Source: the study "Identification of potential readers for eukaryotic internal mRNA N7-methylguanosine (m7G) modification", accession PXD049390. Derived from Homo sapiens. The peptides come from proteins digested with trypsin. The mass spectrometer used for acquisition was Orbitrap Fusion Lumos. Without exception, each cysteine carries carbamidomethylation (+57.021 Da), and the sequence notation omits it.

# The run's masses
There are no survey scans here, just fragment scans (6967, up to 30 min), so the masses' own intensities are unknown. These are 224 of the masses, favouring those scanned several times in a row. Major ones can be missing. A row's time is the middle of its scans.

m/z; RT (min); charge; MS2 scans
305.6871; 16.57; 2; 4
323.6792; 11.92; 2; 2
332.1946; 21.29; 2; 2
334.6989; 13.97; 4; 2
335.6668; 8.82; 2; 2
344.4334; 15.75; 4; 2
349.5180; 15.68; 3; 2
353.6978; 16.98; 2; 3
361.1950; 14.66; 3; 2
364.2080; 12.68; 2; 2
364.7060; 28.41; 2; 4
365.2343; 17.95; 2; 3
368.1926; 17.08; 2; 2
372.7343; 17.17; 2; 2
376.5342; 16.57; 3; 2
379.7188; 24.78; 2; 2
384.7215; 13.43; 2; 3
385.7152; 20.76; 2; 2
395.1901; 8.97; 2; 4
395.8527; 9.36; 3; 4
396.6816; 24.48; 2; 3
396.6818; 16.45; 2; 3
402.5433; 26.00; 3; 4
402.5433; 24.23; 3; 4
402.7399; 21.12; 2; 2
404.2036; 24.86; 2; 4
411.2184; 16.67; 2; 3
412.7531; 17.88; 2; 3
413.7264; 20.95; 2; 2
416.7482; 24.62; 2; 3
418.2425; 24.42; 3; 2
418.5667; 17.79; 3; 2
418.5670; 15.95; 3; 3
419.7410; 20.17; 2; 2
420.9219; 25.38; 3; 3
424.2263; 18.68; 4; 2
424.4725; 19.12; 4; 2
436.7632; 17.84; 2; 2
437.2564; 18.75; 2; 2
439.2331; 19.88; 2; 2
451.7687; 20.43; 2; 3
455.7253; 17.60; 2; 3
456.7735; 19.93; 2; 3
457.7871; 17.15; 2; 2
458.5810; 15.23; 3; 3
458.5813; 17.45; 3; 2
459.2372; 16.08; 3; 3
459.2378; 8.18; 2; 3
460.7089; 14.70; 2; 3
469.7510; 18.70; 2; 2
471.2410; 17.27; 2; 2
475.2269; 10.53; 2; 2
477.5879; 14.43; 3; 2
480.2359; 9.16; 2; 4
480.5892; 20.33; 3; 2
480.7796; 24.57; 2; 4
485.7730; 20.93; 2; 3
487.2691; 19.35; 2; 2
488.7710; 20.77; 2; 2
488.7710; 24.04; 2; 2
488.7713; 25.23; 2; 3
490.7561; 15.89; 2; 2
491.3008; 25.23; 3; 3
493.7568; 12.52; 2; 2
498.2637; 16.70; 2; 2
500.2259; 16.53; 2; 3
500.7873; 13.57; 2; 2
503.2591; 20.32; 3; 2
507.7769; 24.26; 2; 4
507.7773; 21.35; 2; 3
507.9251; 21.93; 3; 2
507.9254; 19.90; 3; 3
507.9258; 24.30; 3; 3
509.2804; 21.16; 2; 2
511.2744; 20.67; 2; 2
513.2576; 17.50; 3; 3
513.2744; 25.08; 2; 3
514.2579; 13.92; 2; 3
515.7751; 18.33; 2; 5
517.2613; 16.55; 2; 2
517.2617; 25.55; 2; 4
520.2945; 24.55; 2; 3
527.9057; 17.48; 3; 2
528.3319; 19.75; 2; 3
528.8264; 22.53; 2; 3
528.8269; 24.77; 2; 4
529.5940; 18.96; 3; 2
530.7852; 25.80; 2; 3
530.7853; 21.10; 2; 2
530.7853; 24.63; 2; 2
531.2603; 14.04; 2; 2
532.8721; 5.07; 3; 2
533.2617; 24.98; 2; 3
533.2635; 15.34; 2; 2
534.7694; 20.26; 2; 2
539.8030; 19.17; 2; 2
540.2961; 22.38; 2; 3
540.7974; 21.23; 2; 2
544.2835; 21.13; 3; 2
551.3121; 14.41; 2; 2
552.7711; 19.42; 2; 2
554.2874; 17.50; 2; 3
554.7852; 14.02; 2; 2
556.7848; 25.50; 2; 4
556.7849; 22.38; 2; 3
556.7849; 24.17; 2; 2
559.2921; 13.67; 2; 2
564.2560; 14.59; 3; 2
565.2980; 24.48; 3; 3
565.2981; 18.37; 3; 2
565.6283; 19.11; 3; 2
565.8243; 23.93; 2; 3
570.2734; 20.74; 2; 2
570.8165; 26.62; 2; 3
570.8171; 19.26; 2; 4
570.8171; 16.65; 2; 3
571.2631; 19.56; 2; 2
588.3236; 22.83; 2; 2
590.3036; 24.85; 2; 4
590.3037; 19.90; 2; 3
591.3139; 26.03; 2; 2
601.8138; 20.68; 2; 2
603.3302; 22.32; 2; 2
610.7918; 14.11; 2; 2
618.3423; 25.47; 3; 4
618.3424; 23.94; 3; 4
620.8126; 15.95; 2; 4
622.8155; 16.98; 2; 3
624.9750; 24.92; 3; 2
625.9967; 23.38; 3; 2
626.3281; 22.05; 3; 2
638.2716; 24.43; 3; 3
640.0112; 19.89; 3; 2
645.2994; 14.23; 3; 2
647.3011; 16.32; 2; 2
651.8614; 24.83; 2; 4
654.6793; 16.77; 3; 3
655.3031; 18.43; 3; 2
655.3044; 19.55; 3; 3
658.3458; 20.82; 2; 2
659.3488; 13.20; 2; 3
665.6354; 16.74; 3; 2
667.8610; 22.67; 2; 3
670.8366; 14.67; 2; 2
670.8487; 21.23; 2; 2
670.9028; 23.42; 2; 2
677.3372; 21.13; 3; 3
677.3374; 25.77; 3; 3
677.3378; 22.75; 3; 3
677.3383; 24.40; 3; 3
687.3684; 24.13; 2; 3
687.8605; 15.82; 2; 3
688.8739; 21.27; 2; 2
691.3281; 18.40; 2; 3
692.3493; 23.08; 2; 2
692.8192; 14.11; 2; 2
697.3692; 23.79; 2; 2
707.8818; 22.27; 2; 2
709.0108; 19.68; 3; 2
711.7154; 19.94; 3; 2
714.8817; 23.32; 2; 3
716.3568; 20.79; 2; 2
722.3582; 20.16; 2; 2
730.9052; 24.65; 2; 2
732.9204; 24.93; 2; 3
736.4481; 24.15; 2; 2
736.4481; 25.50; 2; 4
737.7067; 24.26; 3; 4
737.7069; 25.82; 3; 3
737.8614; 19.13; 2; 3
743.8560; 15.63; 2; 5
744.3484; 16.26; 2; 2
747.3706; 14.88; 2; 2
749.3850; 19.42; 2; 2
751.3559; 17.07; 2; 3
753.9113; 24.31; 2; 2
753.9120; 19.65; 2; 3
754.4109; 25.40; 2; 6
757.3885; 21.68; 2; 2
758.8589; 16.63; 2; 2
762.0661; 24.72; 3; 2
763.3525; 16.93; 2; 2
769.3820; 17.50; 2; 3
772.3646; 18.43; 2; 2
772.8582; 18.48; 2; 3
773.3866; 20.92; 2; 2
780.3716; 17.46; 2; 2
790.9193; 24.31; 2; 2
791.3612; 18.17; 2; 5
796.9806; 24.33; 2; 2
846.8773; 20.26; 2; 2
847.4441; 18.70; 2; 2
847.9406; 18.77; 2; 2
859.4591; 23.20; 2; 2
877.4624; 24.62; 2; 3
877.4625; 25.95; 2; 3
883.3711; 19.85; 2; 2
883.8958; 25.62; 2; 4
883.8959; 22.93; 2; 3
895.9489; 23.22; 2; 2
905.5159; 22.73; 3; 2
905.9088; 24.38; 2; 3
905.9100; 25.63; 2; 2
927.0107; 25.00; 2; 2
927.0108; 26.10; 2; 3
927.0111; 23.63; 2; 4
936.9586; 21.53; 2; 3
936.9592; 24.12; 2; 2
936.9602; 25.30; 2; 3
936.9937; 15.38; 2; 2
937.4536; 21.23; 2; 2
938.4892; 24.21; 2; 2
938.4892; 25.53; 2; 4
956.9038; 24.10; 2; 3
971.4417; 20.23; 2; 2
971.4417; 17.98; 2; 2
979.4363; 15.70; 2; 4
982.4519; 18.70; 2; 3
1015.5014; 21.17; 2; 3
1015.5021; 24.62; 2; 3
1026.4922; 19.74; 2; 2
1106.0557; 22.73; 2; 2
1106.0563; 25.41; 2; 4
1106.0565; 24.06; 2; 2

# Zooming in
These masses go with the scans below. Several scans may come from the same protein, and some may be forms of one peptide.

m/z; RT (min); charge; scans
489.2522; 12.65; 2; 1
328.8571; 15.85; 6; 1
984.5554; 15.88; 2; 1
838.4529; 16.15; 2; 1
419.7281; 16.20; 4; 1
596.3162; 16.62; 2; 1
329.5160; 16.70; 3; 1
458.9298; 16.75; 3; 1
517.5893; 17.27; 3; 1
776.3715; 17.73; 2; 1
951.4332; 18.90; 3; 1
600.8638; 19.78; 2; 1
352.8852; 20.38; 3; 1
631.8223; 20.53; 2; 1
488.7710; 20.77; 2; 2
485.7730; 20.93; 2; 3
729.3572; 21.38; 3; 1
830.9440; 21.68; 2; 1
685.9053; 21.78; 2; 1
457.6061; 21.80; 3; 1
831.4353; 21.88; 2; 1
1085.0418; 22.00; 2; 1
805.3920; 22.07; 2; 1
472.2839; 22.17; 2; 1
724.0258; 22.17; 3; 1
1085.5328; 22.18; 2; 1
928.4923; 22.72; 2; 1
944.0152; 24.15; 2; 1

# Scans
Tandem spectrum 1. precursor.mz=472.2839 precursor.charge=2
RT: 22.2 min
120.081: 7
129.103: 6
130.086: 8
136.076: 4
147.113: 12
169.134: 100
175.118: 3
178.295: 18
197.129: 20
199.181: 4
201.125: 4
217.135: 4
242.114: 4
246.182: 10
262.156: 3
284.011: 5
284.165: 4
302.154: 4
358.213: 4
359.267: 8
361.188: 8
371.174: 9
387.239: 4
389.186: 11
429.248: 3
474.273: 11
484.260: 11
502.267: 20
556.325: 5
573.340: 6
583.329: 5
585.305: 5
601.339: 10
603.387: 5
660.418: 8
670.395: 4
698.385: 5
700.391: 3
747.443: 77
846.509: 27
Assignments: 147.113 is y1 +K, 246.182 is y2 +V, 359.267 is y3 +L, 603.387 is y5 +PF, 660.418 is y6 +G, 747.443 is y7 +S, 846.509 is y8 +V, 197.129 is b2 +PV, 284.165 is b3 +S, 585.305 is b6 +GPF, 698.385 is b7 +L, 129.103 is y1-H2O, 130.086 is y1-NH3, 169.134 is a2, 670.395 is a7, 242.114 is int. SGP, 358.213 is int. PFL, 389.186 is int. SGPF, 120.081 is Imm-F
Potential peptides:
1) PVSGPFLVK [very strong, 99%]
From: Insulin-like growth factor 2 mRNA-binding protein 3 (IGF2BP3, O00425)

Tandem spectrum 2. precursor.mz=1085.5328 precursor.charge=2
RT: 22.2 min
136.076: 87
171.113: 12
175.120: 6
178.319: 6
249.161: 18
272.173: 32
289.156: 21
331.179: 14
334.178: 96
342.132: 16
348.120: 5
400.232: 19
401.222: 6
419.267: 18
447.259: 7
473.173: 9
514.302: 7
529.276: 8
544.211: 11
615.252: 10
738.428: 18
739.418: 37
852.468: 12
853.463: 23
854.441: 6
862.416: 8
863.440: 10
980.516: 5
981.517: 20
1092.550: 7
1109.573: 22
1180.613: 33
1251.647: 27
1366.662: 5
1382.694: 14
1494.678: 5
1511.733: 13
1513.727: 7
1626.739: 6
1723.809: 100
Assignments: 175.120 is y1 +R, 272.173 is y2 +P, 400.232 is y3 +Q, 529.276 is y4 +Q(deam), 739.418 is y6 +PL, 853.463 is y7 +N, 981.517 is y8 +Q, 1109.573 is y9 +Q, 1180.613 is y10 +A, 1251.647 is y11 +A, 1382.694 is y12 +M, 1511.733 is y13 +E, 1723.809 is y15 +PD, 862.416 is y15(2+), 171.113 is b2 +VA, 334.178 is b3 +Y, 447.259 is b4 +I, 1092.550 is y9-NH3, 419.267 is a4, 342.132 is int. PDE, 473.173 is int. PDEM, 544.211 is int. PDEMA, 136.076 is Imm-Y
Potential peptides:
1) VAYIPDEMAAQQNPLQ(deam)QPR [moderate, 75%]
2) VAYIPDEMAAQQNPLQQ(deam)PR [very weak, 20%]
Positional isomers that this scan does not fully resolve.
From: Insulin-like growth factor 2 mRNA-binding protein 3 (IGF2BP3, O00425)

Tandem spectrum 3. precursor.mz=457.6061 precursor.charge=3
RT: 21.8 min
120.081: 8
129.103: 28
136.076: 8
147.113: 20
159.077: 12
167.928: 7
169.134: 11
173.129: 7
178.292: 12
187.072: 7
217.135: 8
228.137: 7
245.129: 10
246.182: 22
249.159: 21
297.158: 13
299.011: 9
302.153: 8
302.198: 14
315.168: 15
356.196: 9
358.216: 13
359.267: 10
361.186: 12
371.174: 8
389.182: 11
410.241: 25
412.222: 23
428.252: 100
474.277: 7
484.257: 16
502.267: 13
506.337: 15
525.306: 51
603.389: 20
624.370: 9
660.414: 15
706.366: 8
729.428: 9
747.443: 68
Against scan 1, the neutral mass is about 427.24 Da heavier. The peaks in common include scan 1's y1, y2, y3, y5, y6 and y7. Moved by the same mass: scan 1's b2 to 624.370 (b6 here).
Assignments: 147.113 is y1 +K, 246.182 is y2 +V, 359.267 is y3 +L, 506.337 is y4 +F, 603.389 is y5 +P, 302.198 is y5(2+), 660.414 is y6 +G, 747.443 is y7 +S, 187.072 is b2 +DA, 315.168 is b3 +K, 428.252 is b4 +I, 525.306 is b5 +P, 624.370 is b6 +V, 129.103 is y1-H2O, 729.428 is y7-H2O, 297.158 is b3-H2O, 410.241 is b4-H2O, 159.077 is a2, 217.135 is int. PF-CO, 245.129 is int. PF, 302.153 is int. GPF, 358.216 is int. PFL, 389.182 is int. SGPF, 120.081 is Imm-F
Potential peptides:
1) DAKIPVSGPFLVK [very strong, 99%]
From: Insulin-like growth factor 2 mRNA-binding protein 3 (IGF2BP3, O00425)

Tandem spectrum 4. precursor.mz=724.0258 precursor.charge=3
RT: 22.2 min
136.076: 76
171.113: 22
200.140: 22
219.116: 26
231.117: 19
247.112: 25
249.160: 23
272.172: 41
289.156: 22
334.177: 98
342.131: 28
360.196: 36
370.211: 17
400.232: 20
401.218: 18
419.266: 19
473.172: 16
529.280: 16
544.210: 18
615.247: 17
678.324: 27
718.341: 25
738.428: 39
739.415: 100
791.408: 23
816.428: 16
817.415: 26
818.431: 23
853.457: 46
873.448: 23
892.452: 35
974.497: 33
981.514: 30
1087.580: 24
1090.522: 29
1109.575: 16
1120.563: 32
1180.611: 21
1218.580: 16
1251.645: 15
Assignments: 272.172 is y2 +PR, 400.232 is y3 +Q, 529.280 is y4 +Q(deam), 739.415 is y6 +PL, 370.211 is y6(2+), 853.457 is y7 +N, 981.514 is y8 +Q, 1109.575 is y9 +Q, 1180.611 is y10 +A, 1251.645 is y11 +A, 171.113 is b2 +VA, 334.177 is b3 +Y, 342.131 is int. PDE, 473.172 is int. PDEM, 544.210 is int. PDEMA, 615.247 is int. PDEMAA, 136.076 is Imm-Y
Potential peptides:
1) VAYIPDEMAAQQNPLQ(deam)QPR [weak, 50%]
2) VAYIPDEMAAQQNPLQQ(deam)PR [weak, 45%]
Positional isomers that this scan does not fully resolve.
From: Insulin-like growth factor 2 mRNA-binding protein 3 (IGF2BP3, O00425)

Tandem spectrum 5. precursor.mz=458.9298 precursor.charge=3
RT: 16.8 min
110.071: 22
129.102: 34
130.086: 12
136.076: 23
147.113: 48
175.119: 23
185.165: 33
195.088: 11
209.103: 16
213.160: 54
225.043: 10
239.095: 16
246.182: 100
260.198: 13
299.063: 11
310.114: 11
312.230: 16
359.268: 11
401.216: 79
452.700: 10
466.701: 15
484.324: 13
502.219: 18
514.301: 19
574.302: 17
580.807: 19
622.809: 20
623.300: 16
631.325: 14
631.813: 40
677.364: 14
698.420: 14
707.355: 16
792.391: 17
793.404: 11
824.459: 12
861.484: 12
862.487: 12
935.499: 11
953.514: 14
Assignments: 175.119 is y1 +R, 401.216 is y3 +PE, 514.301 is y4 +L, 677.364 is y5 +Y, 792.391 is y6 +D, 129.102 is b2(2+) +KK, 484.324 is b5 +GVA, 698.420 is b7 +VD, 861.484 is b8 +Y, 136.076 is Imm-Y, 862.487 is b8 iso1
Potential peptides:
1) KKGVAVDYLPER [very strong, 99%]
From: Prolyl 4-hydroxylase subunit alpha-1 (P4HA1, P13674)

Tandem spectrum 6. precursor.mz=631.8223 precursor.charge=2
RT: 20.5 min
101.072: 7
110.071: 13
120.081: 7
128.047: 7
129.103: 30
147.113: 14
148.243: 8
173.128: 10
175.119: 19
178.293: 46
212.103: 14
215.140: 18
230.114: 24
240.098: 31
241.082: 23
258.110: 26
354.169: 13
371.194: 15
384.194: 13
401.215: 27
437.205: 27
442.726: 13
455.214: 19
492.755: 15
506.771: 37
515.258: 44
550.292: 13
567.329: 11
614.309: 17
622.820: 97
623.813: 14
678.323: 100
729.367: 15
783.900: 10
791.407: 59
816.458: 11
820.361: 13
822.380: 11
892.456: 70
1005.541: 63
Assignments: 175.119 is y1 +R, 401.215 is y3 +PE, 515.258 is y4 +N, 678.323 is y5 +Y, 791.407 is y6 +L, 892.456 is y7 +T, 1005.541 is y8 +L, 258.110 is b2 +QE, 371.194 is b3 +L, 240.098 is b2-H2O, 241.082 is b2-NH3, 354.169 is b3-NH3, 455.214 is b4-NH3, 101.072 is a1, 230.114 is a2, 622.820 is parent-H2O(2+), 212.103 is int. NP, 215.140 is int. LT
Potential peptides:
1) QELTLYNPER [very strong, 99%]
From: Insulin-like growth factor 2 mRNA-binding protein 3 (IGF2BP3, O00425)

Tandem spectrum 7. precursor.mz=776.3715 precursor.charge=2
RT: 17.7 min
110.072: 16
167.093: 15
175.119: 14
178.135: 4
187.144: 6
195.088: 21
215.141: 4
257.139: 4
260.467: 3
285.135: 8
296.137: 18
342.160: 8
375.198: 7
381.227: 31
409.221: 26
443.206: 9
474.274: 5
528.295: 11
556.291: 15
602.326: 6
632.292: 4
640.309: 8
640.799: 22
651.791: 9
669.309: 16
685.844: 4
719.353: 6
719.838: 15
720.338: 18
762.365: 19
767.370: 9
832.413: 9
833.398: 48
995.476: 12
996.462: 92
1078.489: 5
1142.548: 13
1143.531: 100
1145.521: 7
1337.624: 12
Assignments: 175.119 is y1 +R, 375.198 is y3 +AQ(deam), 474.274 is y4 +V, 602.326 is y5 +Q, 762.365 is y6 +C, 833.398 is y7 +A, 996.462 is y8 +Y, 1143.531 is y9 +F, 640.799 is y10(2+) +H, 1337.624 is y11 +G, 669.309 is y11(2+), 719.838 is y12(2+) +T, 215.141 is b2 +IT, 409.221 is b4 +GH, 556.291 is b5 +F, 719.353 is b6 +Y, 1078.489 is b9 +ACQ, 632.292 is y10-NH3(2+), 187.144 is a2, 381.227 is a4, 528.295 is a5, 767.370 is parent-H2O(2+), 167.093 is int. GH-CO, 195.088 is int. GH, 257.139 is int. HF-CO, 285.135 is int. HF, 296.137 is int. TGH, 342.160 is int. GHF, 443.206 is int. TGHF, 110.072 is Imm-H, 720.338 is y12(2+) iso1
Potential peptides:
1) ITGHFYACQVAQ(deam)R [very strong, 98%]
From: Insulin-like growth factor 2 mRNA-binding protein 3 (IGF2BP3, O00425)

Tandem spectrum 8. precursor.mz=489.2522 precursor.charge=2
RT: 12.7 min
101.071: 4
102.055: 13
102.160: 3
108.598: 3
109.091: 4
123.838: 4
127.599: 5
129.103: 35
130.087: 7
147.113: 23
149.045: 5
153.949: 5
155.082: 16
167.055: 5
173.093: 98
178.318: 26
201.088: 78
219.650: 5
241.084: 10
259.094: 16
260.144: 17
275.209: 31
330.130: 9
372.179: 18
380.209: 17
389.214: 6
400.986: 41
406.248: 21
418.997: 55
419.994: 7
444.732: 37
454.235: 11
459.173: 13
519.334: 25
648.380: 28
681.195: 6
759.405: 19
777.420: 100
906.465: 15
Assignments: 147.113 is y1 +K, 275.209 is y2 +K, 406.248 is y3 +M, 519.334 is y4 +I, 648.380 is y5 +E, 777.420 is y6 +E, 389.214 is y6(2+), 906.465 is y7 +E, 201.088 is b2 +AE, 330.130 is b3 +E, 459.173 is b4 +E, 129.103 is y1-H2O, 130.087 is y1-NH3, 759.405 is y6-H2O, 380.209 is y6-H2O(2+), 444.732 is y7-H2O(2+), 173.093 is a2, 241.084 is int. EE-H2O, 259.094 is int. EE, 260.144 is int. MK, 372.179 is int. EEI, 102.055 is Imm-E
Potential peptides:
1) AEEEIMKK [very strong, 99%]
From: Insulin-like growth factor 2 mRNA-binding protein 3 (IGF2BP3, O00425)

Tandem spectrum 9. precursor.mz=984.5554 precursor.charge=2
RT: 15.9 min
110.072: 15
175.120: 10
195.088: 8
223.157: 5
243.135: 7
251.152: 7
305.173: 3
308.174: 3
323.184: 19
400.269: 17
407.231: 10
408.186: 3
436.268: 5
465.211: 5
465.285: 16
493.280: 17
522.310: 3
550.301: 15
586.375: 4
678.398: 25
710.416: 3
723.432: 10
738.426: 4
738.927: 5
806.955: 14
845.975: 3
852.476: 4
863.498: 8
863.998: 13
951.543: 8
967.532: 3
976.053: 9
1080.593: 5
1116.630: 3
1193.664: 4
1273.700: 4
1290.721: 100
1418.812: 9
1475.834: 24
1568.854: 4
Assignments: 175.120 is y1 +R, 400.269 is y3 +PK, 586.375 is y5 +SV, 723.432 is y6 +H, 852.476 is y7 +E, 951.543 is y8 +V, 1080.593 is y9 +E, 1193.664 is y10 +I, 1290.721 is y11 +P, 1418.812 is y12 +K, 1475.834 is y13 +G, 738.426 is y13(2+), 806.955 is y14(2+) +H, 863.498 is y15(2+) +L, 243.135 is b2 +IE, 493.280 is b4 +LH, 550.301 is b5 +G, 678.398 is b6 +K, 1568.854 is b14, 1273.700 is y11-NH3, 465.285 is a4, 522.310 is a5, 976.053 is parent-NH3(2+), 195.088 is int. HG, 223.157 is int. LH-CO, 251.152 is int. LH, 308.174 is int. LHG, 323.184 is int. HGK, 436.268 is int. LHGK, 110.072 is Imm-H, 738.927 is y13(2+) iso1, 863.998 is y15(2+) iso1
Potential peptides:
1) IELHGKPIEVEHSVPKR [very strong, 99%]
From: Insulin-like growth factor 2 mRNA-binding protein 3 (IGF2BP3, O00425)

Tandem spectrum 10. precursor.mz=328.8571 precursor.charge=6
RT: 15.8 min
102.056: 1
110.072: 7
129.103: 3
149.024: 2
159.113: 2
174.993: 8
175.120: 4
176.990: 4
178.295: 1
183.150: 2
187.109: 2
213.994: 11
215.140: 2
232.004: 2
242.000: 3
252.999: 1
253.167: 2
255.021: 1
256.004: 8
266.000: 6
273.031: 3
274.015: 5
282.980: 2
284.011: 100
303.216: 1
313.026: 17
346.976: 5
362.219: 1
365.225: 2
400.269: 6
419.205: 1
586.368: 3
The same neutral mass as scan 9, in a different charge state and at about the same time. The peaks in common include scan 9's y1, y3 and y5.
Assignments: 175.120 is y1 +R, 303.216 is y2 +K, 400.269 is y3 +P, 586.368 is y5 +SV, 362.219 is y6(2+) +H, 215.140 is a2, 102.056 is Imm-E, 110.072 is Imm-H
Potential peptides:
1) IELHGKPIEVEHSVPKR [strong, 90%]
From: Insulin-like growth factor 2 mRNA-binding protein 3 (IGF2BP3, O00425)

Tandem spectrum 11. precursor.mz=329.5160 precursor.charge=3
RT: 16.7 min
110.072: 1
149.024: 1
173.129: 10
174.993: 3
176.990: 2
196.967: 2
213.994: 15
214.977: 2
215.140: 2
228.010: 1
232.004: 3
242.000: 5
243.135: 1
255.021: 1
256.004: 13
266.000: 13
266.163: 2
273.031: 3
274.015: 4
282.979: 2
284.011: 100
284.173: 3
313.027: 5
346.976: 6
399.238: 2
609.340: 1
Assignments: 284.173 is y2 +HK, 266.163 is y2-H2O, 609.340 is y5-CH4SO, 173.129 is a2, 110.072 is Imm-H
Potential peptides:
1) SILEIM(ox)HK [weak, 60%]
From: Insulin-like growth factor 2 mRNA-binding protein 3 (IGF2BP3, O00425), if the peptide is right

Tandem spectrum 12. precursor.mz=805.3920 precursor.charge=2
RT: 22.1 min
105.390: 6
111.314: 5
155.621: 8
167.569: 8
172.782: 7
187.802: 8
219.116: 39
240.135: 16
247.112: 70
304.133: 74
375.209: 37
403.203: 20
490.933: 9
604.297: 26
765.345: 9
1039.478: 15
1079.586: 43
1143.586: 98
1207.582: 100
Assignments: 1207.582 is y11, 604.297 is y11(2+), 304.133 is b3 +MAT, 403.203 is b4 +V, 375.209 is a4
Potential peptides:
1) MATVNTDATDKDISK [weak, 60%]
From: Taste receptor type 2 member 40 (TAS2R40, P59535), if the peptide is right

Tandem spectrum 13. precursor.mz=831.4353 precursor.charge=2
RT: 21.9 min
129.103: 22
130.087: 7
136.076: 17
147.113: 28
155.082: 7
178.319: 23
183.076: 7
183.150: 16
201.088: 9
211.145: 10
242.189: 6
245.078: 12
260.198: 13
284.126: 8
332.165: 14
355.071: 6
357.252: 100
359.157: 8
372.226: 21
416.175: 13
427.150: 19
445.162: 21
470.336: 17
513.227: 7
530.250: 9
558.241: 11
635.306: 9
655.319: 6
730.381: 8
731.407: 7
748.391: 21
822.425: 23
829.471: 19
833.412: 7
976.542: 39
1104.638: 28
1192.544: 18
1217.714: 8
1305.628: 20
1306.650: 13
Assignments: 147.113 is y1 +K, 260.198 is y2 +L, 357.252 is y3 +P, 470.336 is y4 +I, 829.471 is y7 +TEE, 976.542 is y8 +F, 1104.638 is y9 +K, 1217.714 is y10 +I, 201.088 is b2 +EA, 445.162 is b4 +Q(deam)D, 558.241 is b5 +I, 833.412 is b7 +KF, 1192.544 is b10 +TEE, 1305.628 is b11 +I, 129.103 is y1-H2O, 130.087 is y1-NH3, 242.189 is y2-H2O, 183.076 is b2-H2O, 427.150 is b4-H2O, 530.250 is a5, 183.150 is int. IP-CO, 211.145 is int. IP, 245.078 is int. Q(deam)D
Potential peptides:
1) EAQ(deam)DIKFTEEIPLK [very strong, 98%]
From: Insulin-like growth factor 2 mRNA-binding protein 3 (IGF2BP3, O00425)

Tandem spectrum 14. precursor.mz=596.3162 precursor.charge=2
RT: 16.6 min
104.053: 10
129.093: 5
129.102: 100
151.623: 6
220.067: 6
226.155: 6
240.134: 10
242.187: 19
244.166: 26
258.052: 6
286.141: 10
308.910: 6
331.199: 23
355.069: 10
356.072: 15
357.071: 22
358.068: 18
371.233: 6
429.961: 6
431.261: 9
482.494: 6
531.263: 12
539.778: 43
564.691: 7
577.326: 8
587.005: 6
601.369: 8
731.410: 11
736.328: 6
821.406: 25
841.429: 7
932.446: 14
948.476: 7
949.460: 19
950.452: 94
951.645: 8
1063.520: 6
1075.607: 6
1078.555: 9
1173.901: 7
Assignments: 244.166 is y2 +PK, 331.199 is y3 +S, 577.326 is y5 +FV, 821.406 is y7 +EN(deam), 950.452 is y8 +E, 1078.555 is y9 +K, 539.778 is y9(2+), 242.187 is b2 +IK, 371.233 is b3 +E, 948.476 is b8, 129.102 is y1-H2O, 226.155 is y2-H2O, 932.446 is y8-H2O, 531.263 is y9-NH3(2+)
Potential peptides:
1) IKEEN(deam)FVSPK [strong, 95%]
From: Insulin-like growth factor 2 mRNA-binding protein 3 (IGF2BP3, O00425)

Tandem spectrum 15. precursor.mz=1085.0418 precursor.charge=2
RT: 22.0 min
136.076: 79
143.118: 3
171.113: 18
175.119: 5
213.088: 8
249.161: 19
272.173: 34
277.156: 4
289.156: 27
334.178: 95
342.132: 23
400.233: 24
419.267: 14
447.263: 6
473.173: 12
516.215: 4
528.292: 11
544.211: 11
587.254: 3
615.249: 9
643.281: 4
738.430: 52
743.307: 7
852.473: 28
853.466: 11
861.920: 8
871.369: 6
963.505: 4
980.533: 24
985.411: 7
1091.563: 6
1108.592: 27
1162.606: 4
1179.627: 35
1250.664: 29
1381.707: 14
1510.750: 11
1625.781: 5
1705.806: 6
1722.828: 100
Assignments: 175.119 is y1 +R, 272.173 is y2 +P, 400.233 is y3 +Q, 528.292 is y4 +Q, 738.430 is y6 +PL, 852.473 is y7 +N, 980.533 is y8 +Q, 1108.592 is y9 +Q, 1179.627 is y10 +A, 1250.664 is y11 +A, 1381.707 is y12 +M, 1510.750 is y13 +E, 1625.781 is y14 +D, 1722.828 is y15 +P, 861.920 is y15(2+), 171.113 is b2 +VA, 334.178 is b3 +Y, 447.263 is b4 +I, 963.505 is y8-NH3, 1091.563 is y9-NH3, 1162.606 is y10-NH3, 1705.806 is y15-NH3, 143.118 is a2, 419.267 is a4, 213.088 is int. PD, 249.161 is int. YI-CO, 277.156 is int. YI, 342.132 is int. PDE, 473.173 is int. PDEM, 544.211 is int. PDEMA, 615.249 is int. PDEMAA, 136.076 is Imm-Y
Potential peptides:
1) VAYIPDEMAAQQNPLQQPR [very strong, 99%]
From: Insulin-like growth factor 2 mRNA-binding protein 3 (IGF2BP3, O00425)

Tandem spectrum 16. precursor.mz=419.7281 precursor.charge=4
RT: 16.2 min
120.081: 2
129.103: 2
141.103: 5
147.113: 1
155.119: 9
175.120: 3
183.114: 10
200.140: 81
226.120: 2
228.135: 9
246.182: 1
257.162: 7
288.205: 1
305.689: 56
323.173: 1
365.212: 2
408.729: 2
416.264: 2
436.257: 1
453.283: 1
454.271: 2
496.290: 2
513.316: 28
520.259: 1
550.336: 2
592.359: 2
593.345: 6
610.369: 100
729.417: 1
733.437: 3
Assignments: 147.113 is y1 +K, 246.182 is y2 +V, 729.417 is y6, 365.212 is y6(2+), 408.729 is y7(2+) +S, 129.103 is y1-H2O, 120.081 is Imm-F
Potential peptides:
1) IKEENFVSPKEEVK [strong, 90%]
From: Insulin-like growth factor 2 mRNA-binding protein 3 (IGF2BP3, O00425)

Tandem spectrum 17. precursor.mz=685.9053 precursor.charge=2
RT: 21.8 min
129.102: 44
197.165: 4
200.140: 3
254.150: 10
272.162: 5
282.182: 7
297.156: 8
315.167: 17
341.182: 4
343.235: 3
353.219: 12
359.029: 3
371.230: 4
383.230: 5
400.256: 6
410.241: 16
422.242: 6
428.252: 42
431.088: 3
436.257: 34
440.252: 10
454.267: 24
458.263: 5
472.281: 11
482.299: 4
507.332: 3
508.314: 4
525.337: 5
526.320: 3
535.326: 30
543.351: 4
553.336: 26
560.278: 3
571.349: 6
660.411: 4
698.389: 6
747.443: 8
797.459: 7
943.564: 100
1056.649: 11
Same neutral mass as scan 3, in a different charge state and at about the same time. The peaks in common include that scan's b3, b4, y6 and y7.
Assignments: 660.411 is y6, 747.443 is y7 +S, 943.564 is y9 +PV, 472.281 is y9(2+), 1056.649 is y10 +I, 315.167 is b3 +DAK, 428.252 is b4 +I, 129.102 is y1-H2O, 297.156 is b3-H2O, 410.241 is b4-H2O, 400.256 is a4, 200.140 is int. AK, 341.182 is int. PVSG
Potential peptides:
1) DAKIPVSGPFLVK [strong, 90%]
From: Insulin-like growth factor 2 mRNA-binding protein 3 (IGF2BP3, O00425)

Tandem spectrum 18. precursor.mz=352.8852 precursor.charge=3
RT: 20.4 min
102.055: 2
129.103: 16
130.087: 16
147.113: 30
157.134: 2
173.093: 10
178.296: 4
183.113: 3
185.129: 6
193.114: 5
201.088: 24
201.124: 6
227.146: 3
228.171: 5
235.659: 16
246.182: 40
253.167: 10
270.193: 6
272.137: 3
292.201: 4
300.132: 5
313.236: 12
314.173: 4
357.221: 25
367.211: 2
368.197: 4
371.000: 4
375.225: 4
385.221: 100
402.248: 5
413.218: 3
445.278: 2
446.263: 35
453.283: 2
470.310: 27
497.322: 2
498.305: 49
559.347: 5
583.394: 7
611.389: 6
Assignments: 147.113 is y1 +K, 559.347 is y5, 385.221 is b3 +VER, 193.114 is b3(2+), 498.305 is b4 +L, 129.103 is y1-H2O, 130.087 is y1-NH3, 367.211 is b3-H2O, 368.197 is b3-NH3, 201.124 is a2, 470.310 is a4, 157.134 is int. AL-CO, 185.129 is int. AL, 270.193 is int. RL, 102.055 is Imm-E
Potential peptides:
1) VERLEVALK [weak, 60%]
2) LVERLGLEK [very weak, 30%]
The evidence is split between these peptides.
From: Optineurin (OPTN, Q96CV9), if the peptide is right

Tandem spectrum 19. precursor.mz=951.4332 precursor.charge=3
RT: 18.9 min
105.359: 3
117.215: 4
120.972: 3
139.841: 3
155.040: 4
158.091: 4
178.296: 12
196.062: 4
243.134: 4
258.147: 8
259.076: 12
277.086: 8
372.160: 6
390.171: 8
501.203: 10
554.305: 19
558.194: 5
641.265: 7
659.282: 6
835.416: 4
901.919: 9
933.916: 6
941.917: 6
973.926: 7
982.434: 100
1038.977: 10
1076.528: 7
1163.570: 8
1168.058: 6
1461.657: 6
Assignments: 554.305 is y5, 835.416 is y8 +GSH, 1076.528 is y11 +GPS, 1163.570 is y12 +S, 933.916 is y18(2+), 982.434 is y19(2+) +P, 1038.977 is y20(2+) +L, 277.086 is b2 +EM(ox), 390.171 is b3 +L, 158.091 is y1-NH3, 973.926 is y19-NH3(2+), 259.076 is b2-H2O, 372.160 is b3-H2O, 501.203 is b4-H2O, 659.282 is b6-H2O, 243.134 is int. LE, 258.147 is int. SAV
Potential peptides:
1) EM(ox)LESAVLPPEDM(ox)SQSGPSGSHPQGPR [strong, 90%]
From: Ribosomal RNA processing protein 1 homolog B (RRP1B, Q14684)

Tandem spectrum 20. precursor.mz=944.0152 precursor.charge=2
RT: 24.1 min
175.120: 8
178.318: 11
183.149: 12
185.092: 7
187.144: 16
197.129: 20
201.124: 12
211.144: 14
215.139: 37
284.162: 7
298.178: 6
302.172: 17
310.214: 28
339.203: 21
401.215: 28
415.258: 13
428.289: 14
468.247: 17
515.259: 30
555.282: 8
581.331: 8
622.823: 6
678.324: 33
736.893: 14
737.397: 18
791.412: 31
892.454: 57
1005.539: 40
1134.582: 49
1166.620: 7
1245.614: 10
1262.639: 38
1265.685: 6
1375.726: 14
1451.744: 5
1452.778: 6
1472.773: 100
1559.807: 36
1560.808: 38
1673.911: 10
Against scan 6, this peptide measures about 624.39 Da heavier. Recurring here: scan 6's y1, y3, y4, y5, y6, y7 and y8.
Assignments: 175.120 is y1 +R, 401.215 is y3 +PE, 515.259 is y4 +N, 678.324 is y5 +Y, 791.412 is y6 +L, 892.454 is y7 +T, 1005.539 is y8 +L, 1134.582 is y9 +E, 1262.639 is y10 +Q, 1375.726 is y11 +L, 1472.773 is y12 +P, 736.893 is y12(2+), 1559.807 is y13 +S, 215.139 is b2 +IT, 415.258 is b4 +IS, 1245.614 is y10-NH3, 622.823 is y10-H2O(2+), 197.129 is b2-H2O, 310.214 is b3-H2O, 187.144 is a2, 183.149 is int. PL-CO, 185.092 is int. SP, 201.124 is int. IS, 211.144 is int. PL, 284.162 is int. TIS-H2O, 298.178 is int. ISP, 302.172 is int. TIS, 339.203 is int. PLQ, 468.247 is int. PLQE, 581.331 is int. PLQEL, 737.397 is y12(2+) iso1, 1560.808 is y13 iso1
Potential peptides:
1) ITISPLQELTLYNPER [very strong, 99%]
From: Insulin-like growth factor 2 mRNA-binding protein 3 (IGF2BP3, O00425)

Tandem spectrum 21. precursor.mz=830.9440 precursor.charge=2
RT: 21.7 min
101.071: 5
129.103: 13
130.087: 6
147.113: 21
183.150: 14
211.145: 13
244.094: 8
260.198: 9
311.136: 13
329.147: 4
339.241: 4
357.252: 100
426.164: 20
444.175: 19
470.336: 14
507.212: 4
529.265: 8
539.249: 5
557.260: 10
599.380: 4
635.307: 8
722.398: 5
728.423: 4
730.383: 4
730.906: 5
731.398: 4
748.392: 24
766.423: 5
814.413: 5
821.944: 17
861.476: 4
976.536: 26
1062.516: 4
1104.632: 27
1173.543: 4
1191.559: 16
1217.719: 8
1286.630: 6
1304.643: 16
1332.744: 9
Compared with scan 13, this peptide measures about 0.98 Da lighter. Shared peaks include that scan's y1, y2, y3, y4, y8, y9 and y10. Moved by the same mass: that scan's b4 to 444.175, b5 to 557.260, b10 to 1191.559, b11 to 1304.643.
Assignments: 147.113 is y1 +K, 260.198 is y2 +L, 357.252 is y3 +P, 470.336 is y4 +I, 599.380 is y5 +E, 728.423 is y6 +E, 976.536 is y8 +FT, 1104.632 is y9 +K, 1217.719 is y10 +I, 1332.744 is y11 +D, 730.906 is y12(2+) +Q, 766.423 is y13(2+) +A, 329.147 is b3 +EAQ, 444.175 is b4 +D, 557.260 is b5 +I, 1062.516 is b9, 1191.559 is b10 +E, 1304.643 is b11 +I, 129.103 is y1-H2O, 130.087 is y1-NH3, 339.241 is y3-H2O, 722.398 is y12-NH3(2+), 311.136 is b3-H2O, 426.164 is b4-H2O, 539.249 is b5-H2O, 814.413 is b7-H2O, 1173.543 is b10-H2O, 1286.630 is b11-H2O, 529.265 is a5, 821.944 is parent-H2O(2+), 183.150 is int. IP-CO, 211.145 is int. IP, 244.094 is int. QD, 507.212 is int. FTEE, 101.071 is Imm-Q
Potential peptides:
1) EAQDIKFTEEIPLK [very strong, 99%]
From: Insulin-like growth factor 2 mRNA-binding protein 3 (IGF2BP3, O00425)

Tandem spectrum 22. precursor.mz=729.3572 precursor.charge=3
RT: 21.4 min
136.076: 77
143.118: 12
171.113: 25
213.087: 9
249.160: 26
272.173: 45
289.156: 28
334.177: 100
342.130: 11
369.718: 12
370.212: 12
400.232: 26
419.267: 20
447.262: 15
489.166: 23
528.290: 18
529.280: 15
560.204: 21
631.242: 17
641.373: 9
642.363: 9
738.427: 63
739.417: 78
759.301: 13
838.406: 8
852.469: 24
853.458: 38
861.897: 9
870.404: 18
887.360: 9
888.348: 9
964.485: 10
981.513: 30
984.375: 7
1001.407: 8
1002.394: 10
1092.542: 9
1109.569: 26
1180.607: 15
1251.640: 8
Compared with scan 15, the neutral mass is about 16.98 Da heavier. Recurring here: scan 15's b2, b3, b4, y2, y3, y4 and y6. Shifted by that mass, divided by the ion's charge: that scan's y15(2+) to 870.404.
Assignments: 272.173 is y2 +PR, 400.232 is y3 +Q, 528.290 is y4 +Q, 641.373 is y5 +L, 738.427 is y6 +P, 369.718 is y6(2+), 853.458 is y7 +N(deam), 981.513 is y8 +Q, 1109.569 is y9 +Q, 1180.607 is y10 +A, 1251.640 is y11 +A, 870.404 is y15(2+), 171.113 is b2 +VA, 334.177 is b3 +Y, 447.262 is b4 +I, 964.485 is y8-NH3, 1092.542 is y9-NH3, 838.406 is y15-CH4SO(2+), 861.897 is y15-NH3(2+), 143.118 is a2, 419.267 is a4, 213.087 is int. PD, 342.130 is int. PDE, 370.212 is int. LQQ, 489.166 is int. PDEM(ox), 560.204 is int. PDEM(ox)A, 631.242 is int. PDEM(ox)AA, 136.076 is Imm-Y
Potential peptides:
1) VAYIPDEM(ox)AAQQN(deam)PLQQPR [moderate, 80%]
2) VAYIPDEM(ox)AAQQ(deam)NPLQQPR [very weak, 20%]
Positional isomers that this scan does not fully resolve.
From: Insulin-like growth factor 2 mRNA-binding protein 3 (IGF2BP3, O00425)

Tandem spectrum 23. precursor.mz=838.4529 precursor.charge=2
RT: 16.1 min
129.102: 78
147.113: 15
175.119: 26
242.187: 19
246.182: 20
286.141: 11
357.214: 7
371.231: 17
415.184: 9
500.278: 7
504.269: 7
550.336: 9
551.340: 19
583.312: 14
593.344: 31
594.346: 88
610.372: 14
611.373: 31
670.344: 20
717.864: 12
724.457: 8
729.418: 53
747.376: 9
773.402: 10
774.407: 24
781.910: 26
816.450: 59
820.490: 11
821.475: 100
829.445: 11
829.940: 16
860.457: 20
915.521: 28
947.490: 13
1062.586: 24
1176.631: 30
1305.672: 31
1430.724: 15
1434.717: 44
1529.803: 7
The same neutral mass as scan 16, in a different charge state and at about the same time. The peaks in common include scan 16's y1, y2 and y6.
Assignments: 147.113 is y1 +K, 246.182 is y2 +V, 504.269 is y4 +EE, 729.418 is y6 +PK, 816.450 is y7 +S, 915.521 is y8 +V, 1062.586 is y9 +F, 1176.631 is y10 +N, 1305.672 is y11 +E, 1434.717 is y12 +E, 717.864 is y12(2+), 781.910 is y13(2+) +K, 242.187 is b2 +IK, 371.231 is b3 +E, 500.278 is b4 +E, 860.457 is b7 +NFV, 947.490 is b8 +S, 1430.724 is b12, 1529.803 is b13 +V, 129.102 is y1-H2O, 357.214 is y3-H2O, 773.402 is y13-NH3(2+), 829.445 is parent-H2O(2+), 829.940 is parent-NH3(2+), 583.312 is int. PKEEV
Potential peptides:
1) IKEENFVSPKEEVK [strong, 90%]
From: Insulin-like growth factor 2 mRNA-binding protein 3 (IGF2BP3, O00425)

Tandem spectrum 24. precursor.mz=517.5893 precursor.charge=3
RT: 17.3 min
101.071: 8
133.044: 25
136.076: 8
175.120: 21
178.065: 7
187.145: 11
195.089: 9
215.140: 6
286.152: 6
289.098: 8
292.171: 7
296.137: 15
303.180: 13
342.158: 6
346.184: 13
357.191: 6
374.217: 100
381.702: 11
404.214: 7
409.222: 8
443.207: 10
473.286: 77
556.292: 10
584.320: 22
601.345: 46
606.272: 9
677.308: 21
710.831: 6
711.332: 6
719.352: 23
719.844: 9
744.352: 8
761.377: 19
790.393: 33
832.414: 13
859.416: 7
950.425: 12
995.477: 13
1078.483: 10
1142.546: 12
Against scan 7, this peptide measures about 0.98 Da lighter. The peaks in common include that scan's b2, b4, b5, b6, b9 and y1. Moved by the same mass: scan 7's y3 to 374.217, y4 to 473.286, y5 to 601.345, y6 to 761.377, y7 to 832.414.
Assignments: 175.120 is y1 +R, 303.180 is y2 +Q, 374.217 is y3 +A, 473.286 is y4 +V, 601.345 is y5 +Q, 761.377 is y6 +C, 832.414 is y7 +A, 995.477 is y8 +Y, 1142.546 is y9 +F, 215.140 is b2 +IT, 409.222 is b4 +GH, 556.292 is b5 +F, 719.352 is b6 +Y, 790.393 is b7 +A, 950.425 is b8 +C, 1078.483 is b9 +Q, 286.152 is y2-NH3, 357.191 is y3-NH3, 584.320 is y5-NH3, 744.352 is y6-NH3, 710.831 is y12-NH3(2+), 187.145 is a2, 195.089 is int. GH, 289.098 is int. CQ, 296.137 is int. TGH, 342.158 is int. GHF, 443.207 is int. TGHF, 101.071 is Imm-Q, 133.044 is Imm-C(cam), 136.076 is Imm-Y, 711.332 is y12-NH3(2+) iso1
Potential peptides:
1) ITGHFYACQVAQR [very strong, 99%]
From: Insulin-like growth factor 2 mRNA-binding protein 3 (IGF2BP3, O00425)

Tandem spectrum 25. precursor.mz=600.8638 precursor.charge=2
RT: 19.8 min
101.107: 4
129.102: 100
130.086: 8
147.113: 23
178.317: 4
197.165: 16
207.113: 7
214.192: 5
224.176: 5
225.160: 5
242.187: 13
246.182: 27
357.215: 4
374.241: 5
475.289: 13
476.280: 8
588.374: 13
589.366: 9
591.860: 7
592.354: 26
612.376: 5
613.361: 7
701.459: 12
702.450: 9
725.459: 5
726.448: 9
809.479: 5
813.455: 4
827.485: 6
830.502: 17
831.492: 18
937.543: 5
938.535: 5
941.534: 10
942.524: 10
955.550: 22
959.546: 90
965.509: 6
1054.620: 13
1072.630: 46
Assignments: 147.113 is y1 +K, 246.182 is y2 +V, 374.241 is y3 +Q, 475.289 is y4 +T, 588.374 is y5 +L, 701.459 is y6 +I, 830.502 is y7 +E, 959.546 is y8 +Q(deam), 1072.630 is y9 +I, 242.187 is b2 +KI, 613.361 is b5 +Q(deam)EI, 726.448 is b6 +L, 827.485 is b7 +T, 955.550 is b8 +Q, 1054.620 is b9 +V, 129.102 is y1-H2O, 130.086 is y1-NH3, 357.215 is y3-NH3, 941.534 is y8-H2O, 942.524 is y8-NH3, 224.176 is b2-H2O, 225.160 is b2-NH3, 809.479 is b7-H2O, 937.543 is b8-H2O, 101.107 is a1, 214.192 is a2, 591.860 is parent-H2O(2+), 592.354 is parent-NH3(2+)
Potential peptides:
1) KIQ(deam)EILTQVK [very strong, 98%]
From: Insulin-like growth factor 2 mRNA-binding protein 3 (IGF2BP3, O00425)

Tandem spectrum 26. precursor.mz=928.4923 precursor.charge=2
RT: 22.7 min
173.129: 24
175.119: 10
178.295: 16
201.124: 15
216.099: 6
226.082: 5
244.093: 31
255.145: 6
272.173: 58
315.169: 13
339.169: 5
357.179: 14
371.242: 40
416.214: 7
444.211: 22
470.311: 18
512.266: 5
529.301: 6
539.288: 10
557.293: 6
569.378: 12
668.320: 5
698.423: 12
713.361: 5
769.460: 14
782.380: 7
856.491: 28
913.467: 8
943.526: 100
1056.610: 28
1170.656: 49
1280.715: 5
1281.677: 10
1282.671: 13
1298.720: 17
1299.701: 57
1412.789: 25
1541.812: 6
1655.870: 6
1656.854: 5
Assignments: 175.119 is y1 +R, 272.173 is y2 +P, 371.242 is y3 +V, 470.311 is y4 +V, 569.378 is y5 +V, 698.423 is y6 +E, 769.460 is y7 +A, 856.491 is y8 +S, 943.526 is y9 +S, 1056.610 is y10 +L, 1170.656 is y11 +N, 1299.701 is y12 +Q(deam), 1412.789 is y13 +L, 1541.812 is y14 +E, 1655.870 is y15 +N, 201.124 is b2 +TV, 315.169 is b3 +N, 444.211 is b4 +E, 557.293 is b5 +L, 913.467 is b8 +Q(deam)NL, 255.145 is y2-NH3, 1281.677 is y12-H2O, 1282.671 is y12-NH3, 539.288 is b5-H2O, 668.320 is b6-H2O, 782.380 is b7-H2O, 173.129 is a2, 416.214 is a4, 529.301 is a5, 216.099 is int. NE-CO, 226.082 is int. NE-H2O, 244.093 is int. NE, 339.169 is int. NEL-H2O, 357.179 is int. NEL
Potential peptides:
1) TVNELQ(deam)NLSSAEVVVPR [very strong, 99%]
From: Insulin-like growth factor 2 mRNA-binding protein 3 (IGF2BP3, O00425)

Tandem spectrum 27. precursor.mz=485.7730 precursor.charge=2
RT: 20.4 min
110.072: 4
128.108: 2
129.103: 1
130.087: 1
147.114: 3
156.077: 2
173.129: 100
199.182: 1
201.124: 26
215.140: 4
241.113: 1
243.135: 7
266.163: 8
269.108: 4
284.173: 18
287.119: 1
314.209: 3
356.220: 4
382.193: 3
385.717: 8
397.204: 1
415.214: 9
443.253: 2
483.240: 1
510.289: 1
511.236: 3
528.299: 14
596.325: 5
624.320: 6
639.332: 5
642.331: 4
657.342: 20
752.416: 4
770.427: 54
Assignments: 147.114 is y1 +K, 284.173 is y2 +H, 415.214 is y3 +M, 528.299 is y4 +I, 657.342 is y5 +E, 770.427 is y6 +L, 385.717 is y6(2+), 201.124 is b2 +SI, 314.209 is b3 +L, 443.253 is b4 +E, 129.103 is y1-H2O, 130.087 is y1-NH3, 266.163 is y2-H2O, 397.204 is y3-H2O, 510.289 is y4-H2O, 639.332 is y5-H2O, 752.416 is y6-H2O, 173.129 is a2, 215.140 is int. LE-CO, 241.113 is int. MH-CO, 243.135 is int. LE, 269.108 is int. MH, 356.220 is int. ILE, 382.193 is int. IMH, 511.236 is int. EIMH, 110.072 is Imm-H
Potential peptides:
1) SILEIMHK [very strong, 99%]
From: Insulin-like growth factor 2 mRNA-binding protein 3 (IGF2BP3, O00425)

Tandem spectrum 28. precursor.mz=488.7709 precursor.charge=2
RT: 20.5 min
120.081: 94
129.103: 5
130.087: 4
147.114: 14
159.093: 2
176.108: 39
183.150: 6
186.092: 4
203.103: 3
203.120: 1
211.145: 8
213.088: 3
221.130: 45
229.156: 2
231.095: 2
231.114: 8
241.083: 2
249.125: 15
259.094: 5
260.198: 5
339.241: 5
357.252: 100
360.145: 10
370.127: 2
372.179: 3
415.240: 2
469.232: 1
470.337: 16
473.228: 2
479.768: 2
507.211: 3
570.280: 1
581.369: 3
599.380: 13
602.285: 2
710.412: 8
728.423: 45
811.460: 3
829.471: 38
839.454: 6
Relative to scan 21, this peptide measures about 684.35 Da lighter. Recurring here: scan 21's y1, y2, y3, y4, y5 and y6. Moved by the same mass: that scan's b10 to 507.211 (b4 here).
Assignments: 147.114 is y1 +K, 260.198 is y2 +L, 357.252 is y3 +P, 470.337 is y4 +I, 599.380 is y5 +E, 728.423 is y6 +E, 829.471 is y7 +T, 415.240 is y7(2+), 249.125 is b2 +FT, 507.211 is b4 +EE, 129.103 is y1-H2O, 130.087 is y1-NH3, 339.241 is y3-H2O, 581.369 is y5-H2O, 710.412 is y6-H2O, 811.460 is y7-H2O, 231.114 is b2-H2O, 602.285 is b5-H2O, 221.130 is a2, 479.768 is parent-H2O(2+), 183.150 is int. IP-CO, 211.145 is int. IP, 241.083 is int. EE-H2O, 259.094 is int. EE, 372.179 is int. EEI, 469.232 is int. EEIP, 473.228 is int. TEEI, 120.081 is Imm-F
Potential peptides:
1) FTEEIPLK [very strong, 99%]
From: Insulin-like growth factor 2 mRNA-binding protein 3 (IGF2BP3, O00425)

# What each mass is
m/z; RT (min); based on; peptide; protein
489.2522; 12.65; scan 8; AEEEIMKK; IGF2BP3
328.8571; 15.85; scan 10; IELHGKPIEVEHSVPKR; IGF2BP3
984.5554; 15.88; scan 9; IELHGKPIEVEHSVPKR; IGF2BP3
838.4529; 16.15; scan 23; IKEENFVSPKEEVK; IGF2BP3
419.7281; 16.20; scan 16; IKEENFVSPKEEVK; IGF2BP3
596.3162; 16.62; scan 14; IKEEN(deam)FVSPK; IGF2BP3
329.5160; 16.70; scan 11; SILEIM(ox)HK (uncertain); IGF2BP3, if the peptide is right
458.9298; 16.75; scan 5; KKGVAVDYLPER; P4HA1
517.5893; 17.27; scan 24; ITGHFYACQVAQR; IGF2BP3
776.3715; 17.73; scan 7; ITGHFYACQVAQ(deam)R; IGF2BP3
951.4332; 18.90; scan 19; EM(ox)LESAVLPPEDM(ox)SQSGPSGSHPQGPR; RRP1B
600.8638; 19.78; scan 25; KIQ(deam)EILTQVK; IGF2BP3
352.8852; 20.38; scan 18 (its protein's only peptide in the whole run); VERLEVALK (uncertain); OPTN, if the peptide is right (rests on one peptide)
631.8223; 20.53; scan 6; QELTLYNPER; IGF2BP3
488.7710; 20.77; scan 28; FTEEIPLK; IGF2BP3
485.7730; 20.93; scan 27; SILEIMHK; IGF2BP3
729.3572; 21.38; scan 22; VAYIPDEM(ox)AAQQN(deam)PLQQPR (site uncertain); IGF2BP3
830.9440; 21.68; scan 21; EAQDIKFTEEIPLK; IGF2BP3
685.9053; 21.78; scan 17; DAKIPVSGPFLVK; IGF2BP3
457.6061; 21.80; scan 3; DAKIPVSGPFLVK; IGF2BP3
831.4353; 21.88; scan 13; EAQ(deam)DIKFTEEIPLK; IGF2BP3
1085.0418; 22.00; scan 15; VAYIPDEMAAQQNPLQQPR; IGF2BP3
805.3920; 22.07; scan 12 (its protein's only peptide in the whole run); MATVNTDATDKDISK (uncertain); TAS2R40, if the peptide is right (rests on one peptide)
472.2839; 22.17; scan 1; PVSGPFLVK; IGF2BP3
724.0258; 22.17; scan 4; VAYIPDEMAAQQNPLQ(deam)QPR (site uncertain); IGF2BP3
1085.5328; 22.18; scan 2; VAYIPDEMAAQQNPLQ(deam)QPR (site uncertain); IGF2BP3
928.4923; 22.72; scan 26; TVNELQ(deam)NLSSAEVVVPR; IGF2BP3
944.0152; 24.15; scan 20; ITISPLQELTLYNPER; IGF2BP3

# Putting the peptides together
- Scans 1, 2, 3, 4, 6, 7, 8, 9, 10, 13, 14, 15, 16, 17, 20, 21, 22, 23, 24, 25, 26, 27 and 28: 15 peptides of Insulin-like growth factor 2 mRNA-binding protein 3 (IGF2BP3, O00425). These scans cover residues 24-36, 61-77, 151-169, 259-280, 310-325, 339-346, 474-487, 509-525 and 539-561 of its 579 residues. Scan 11 may belong here too.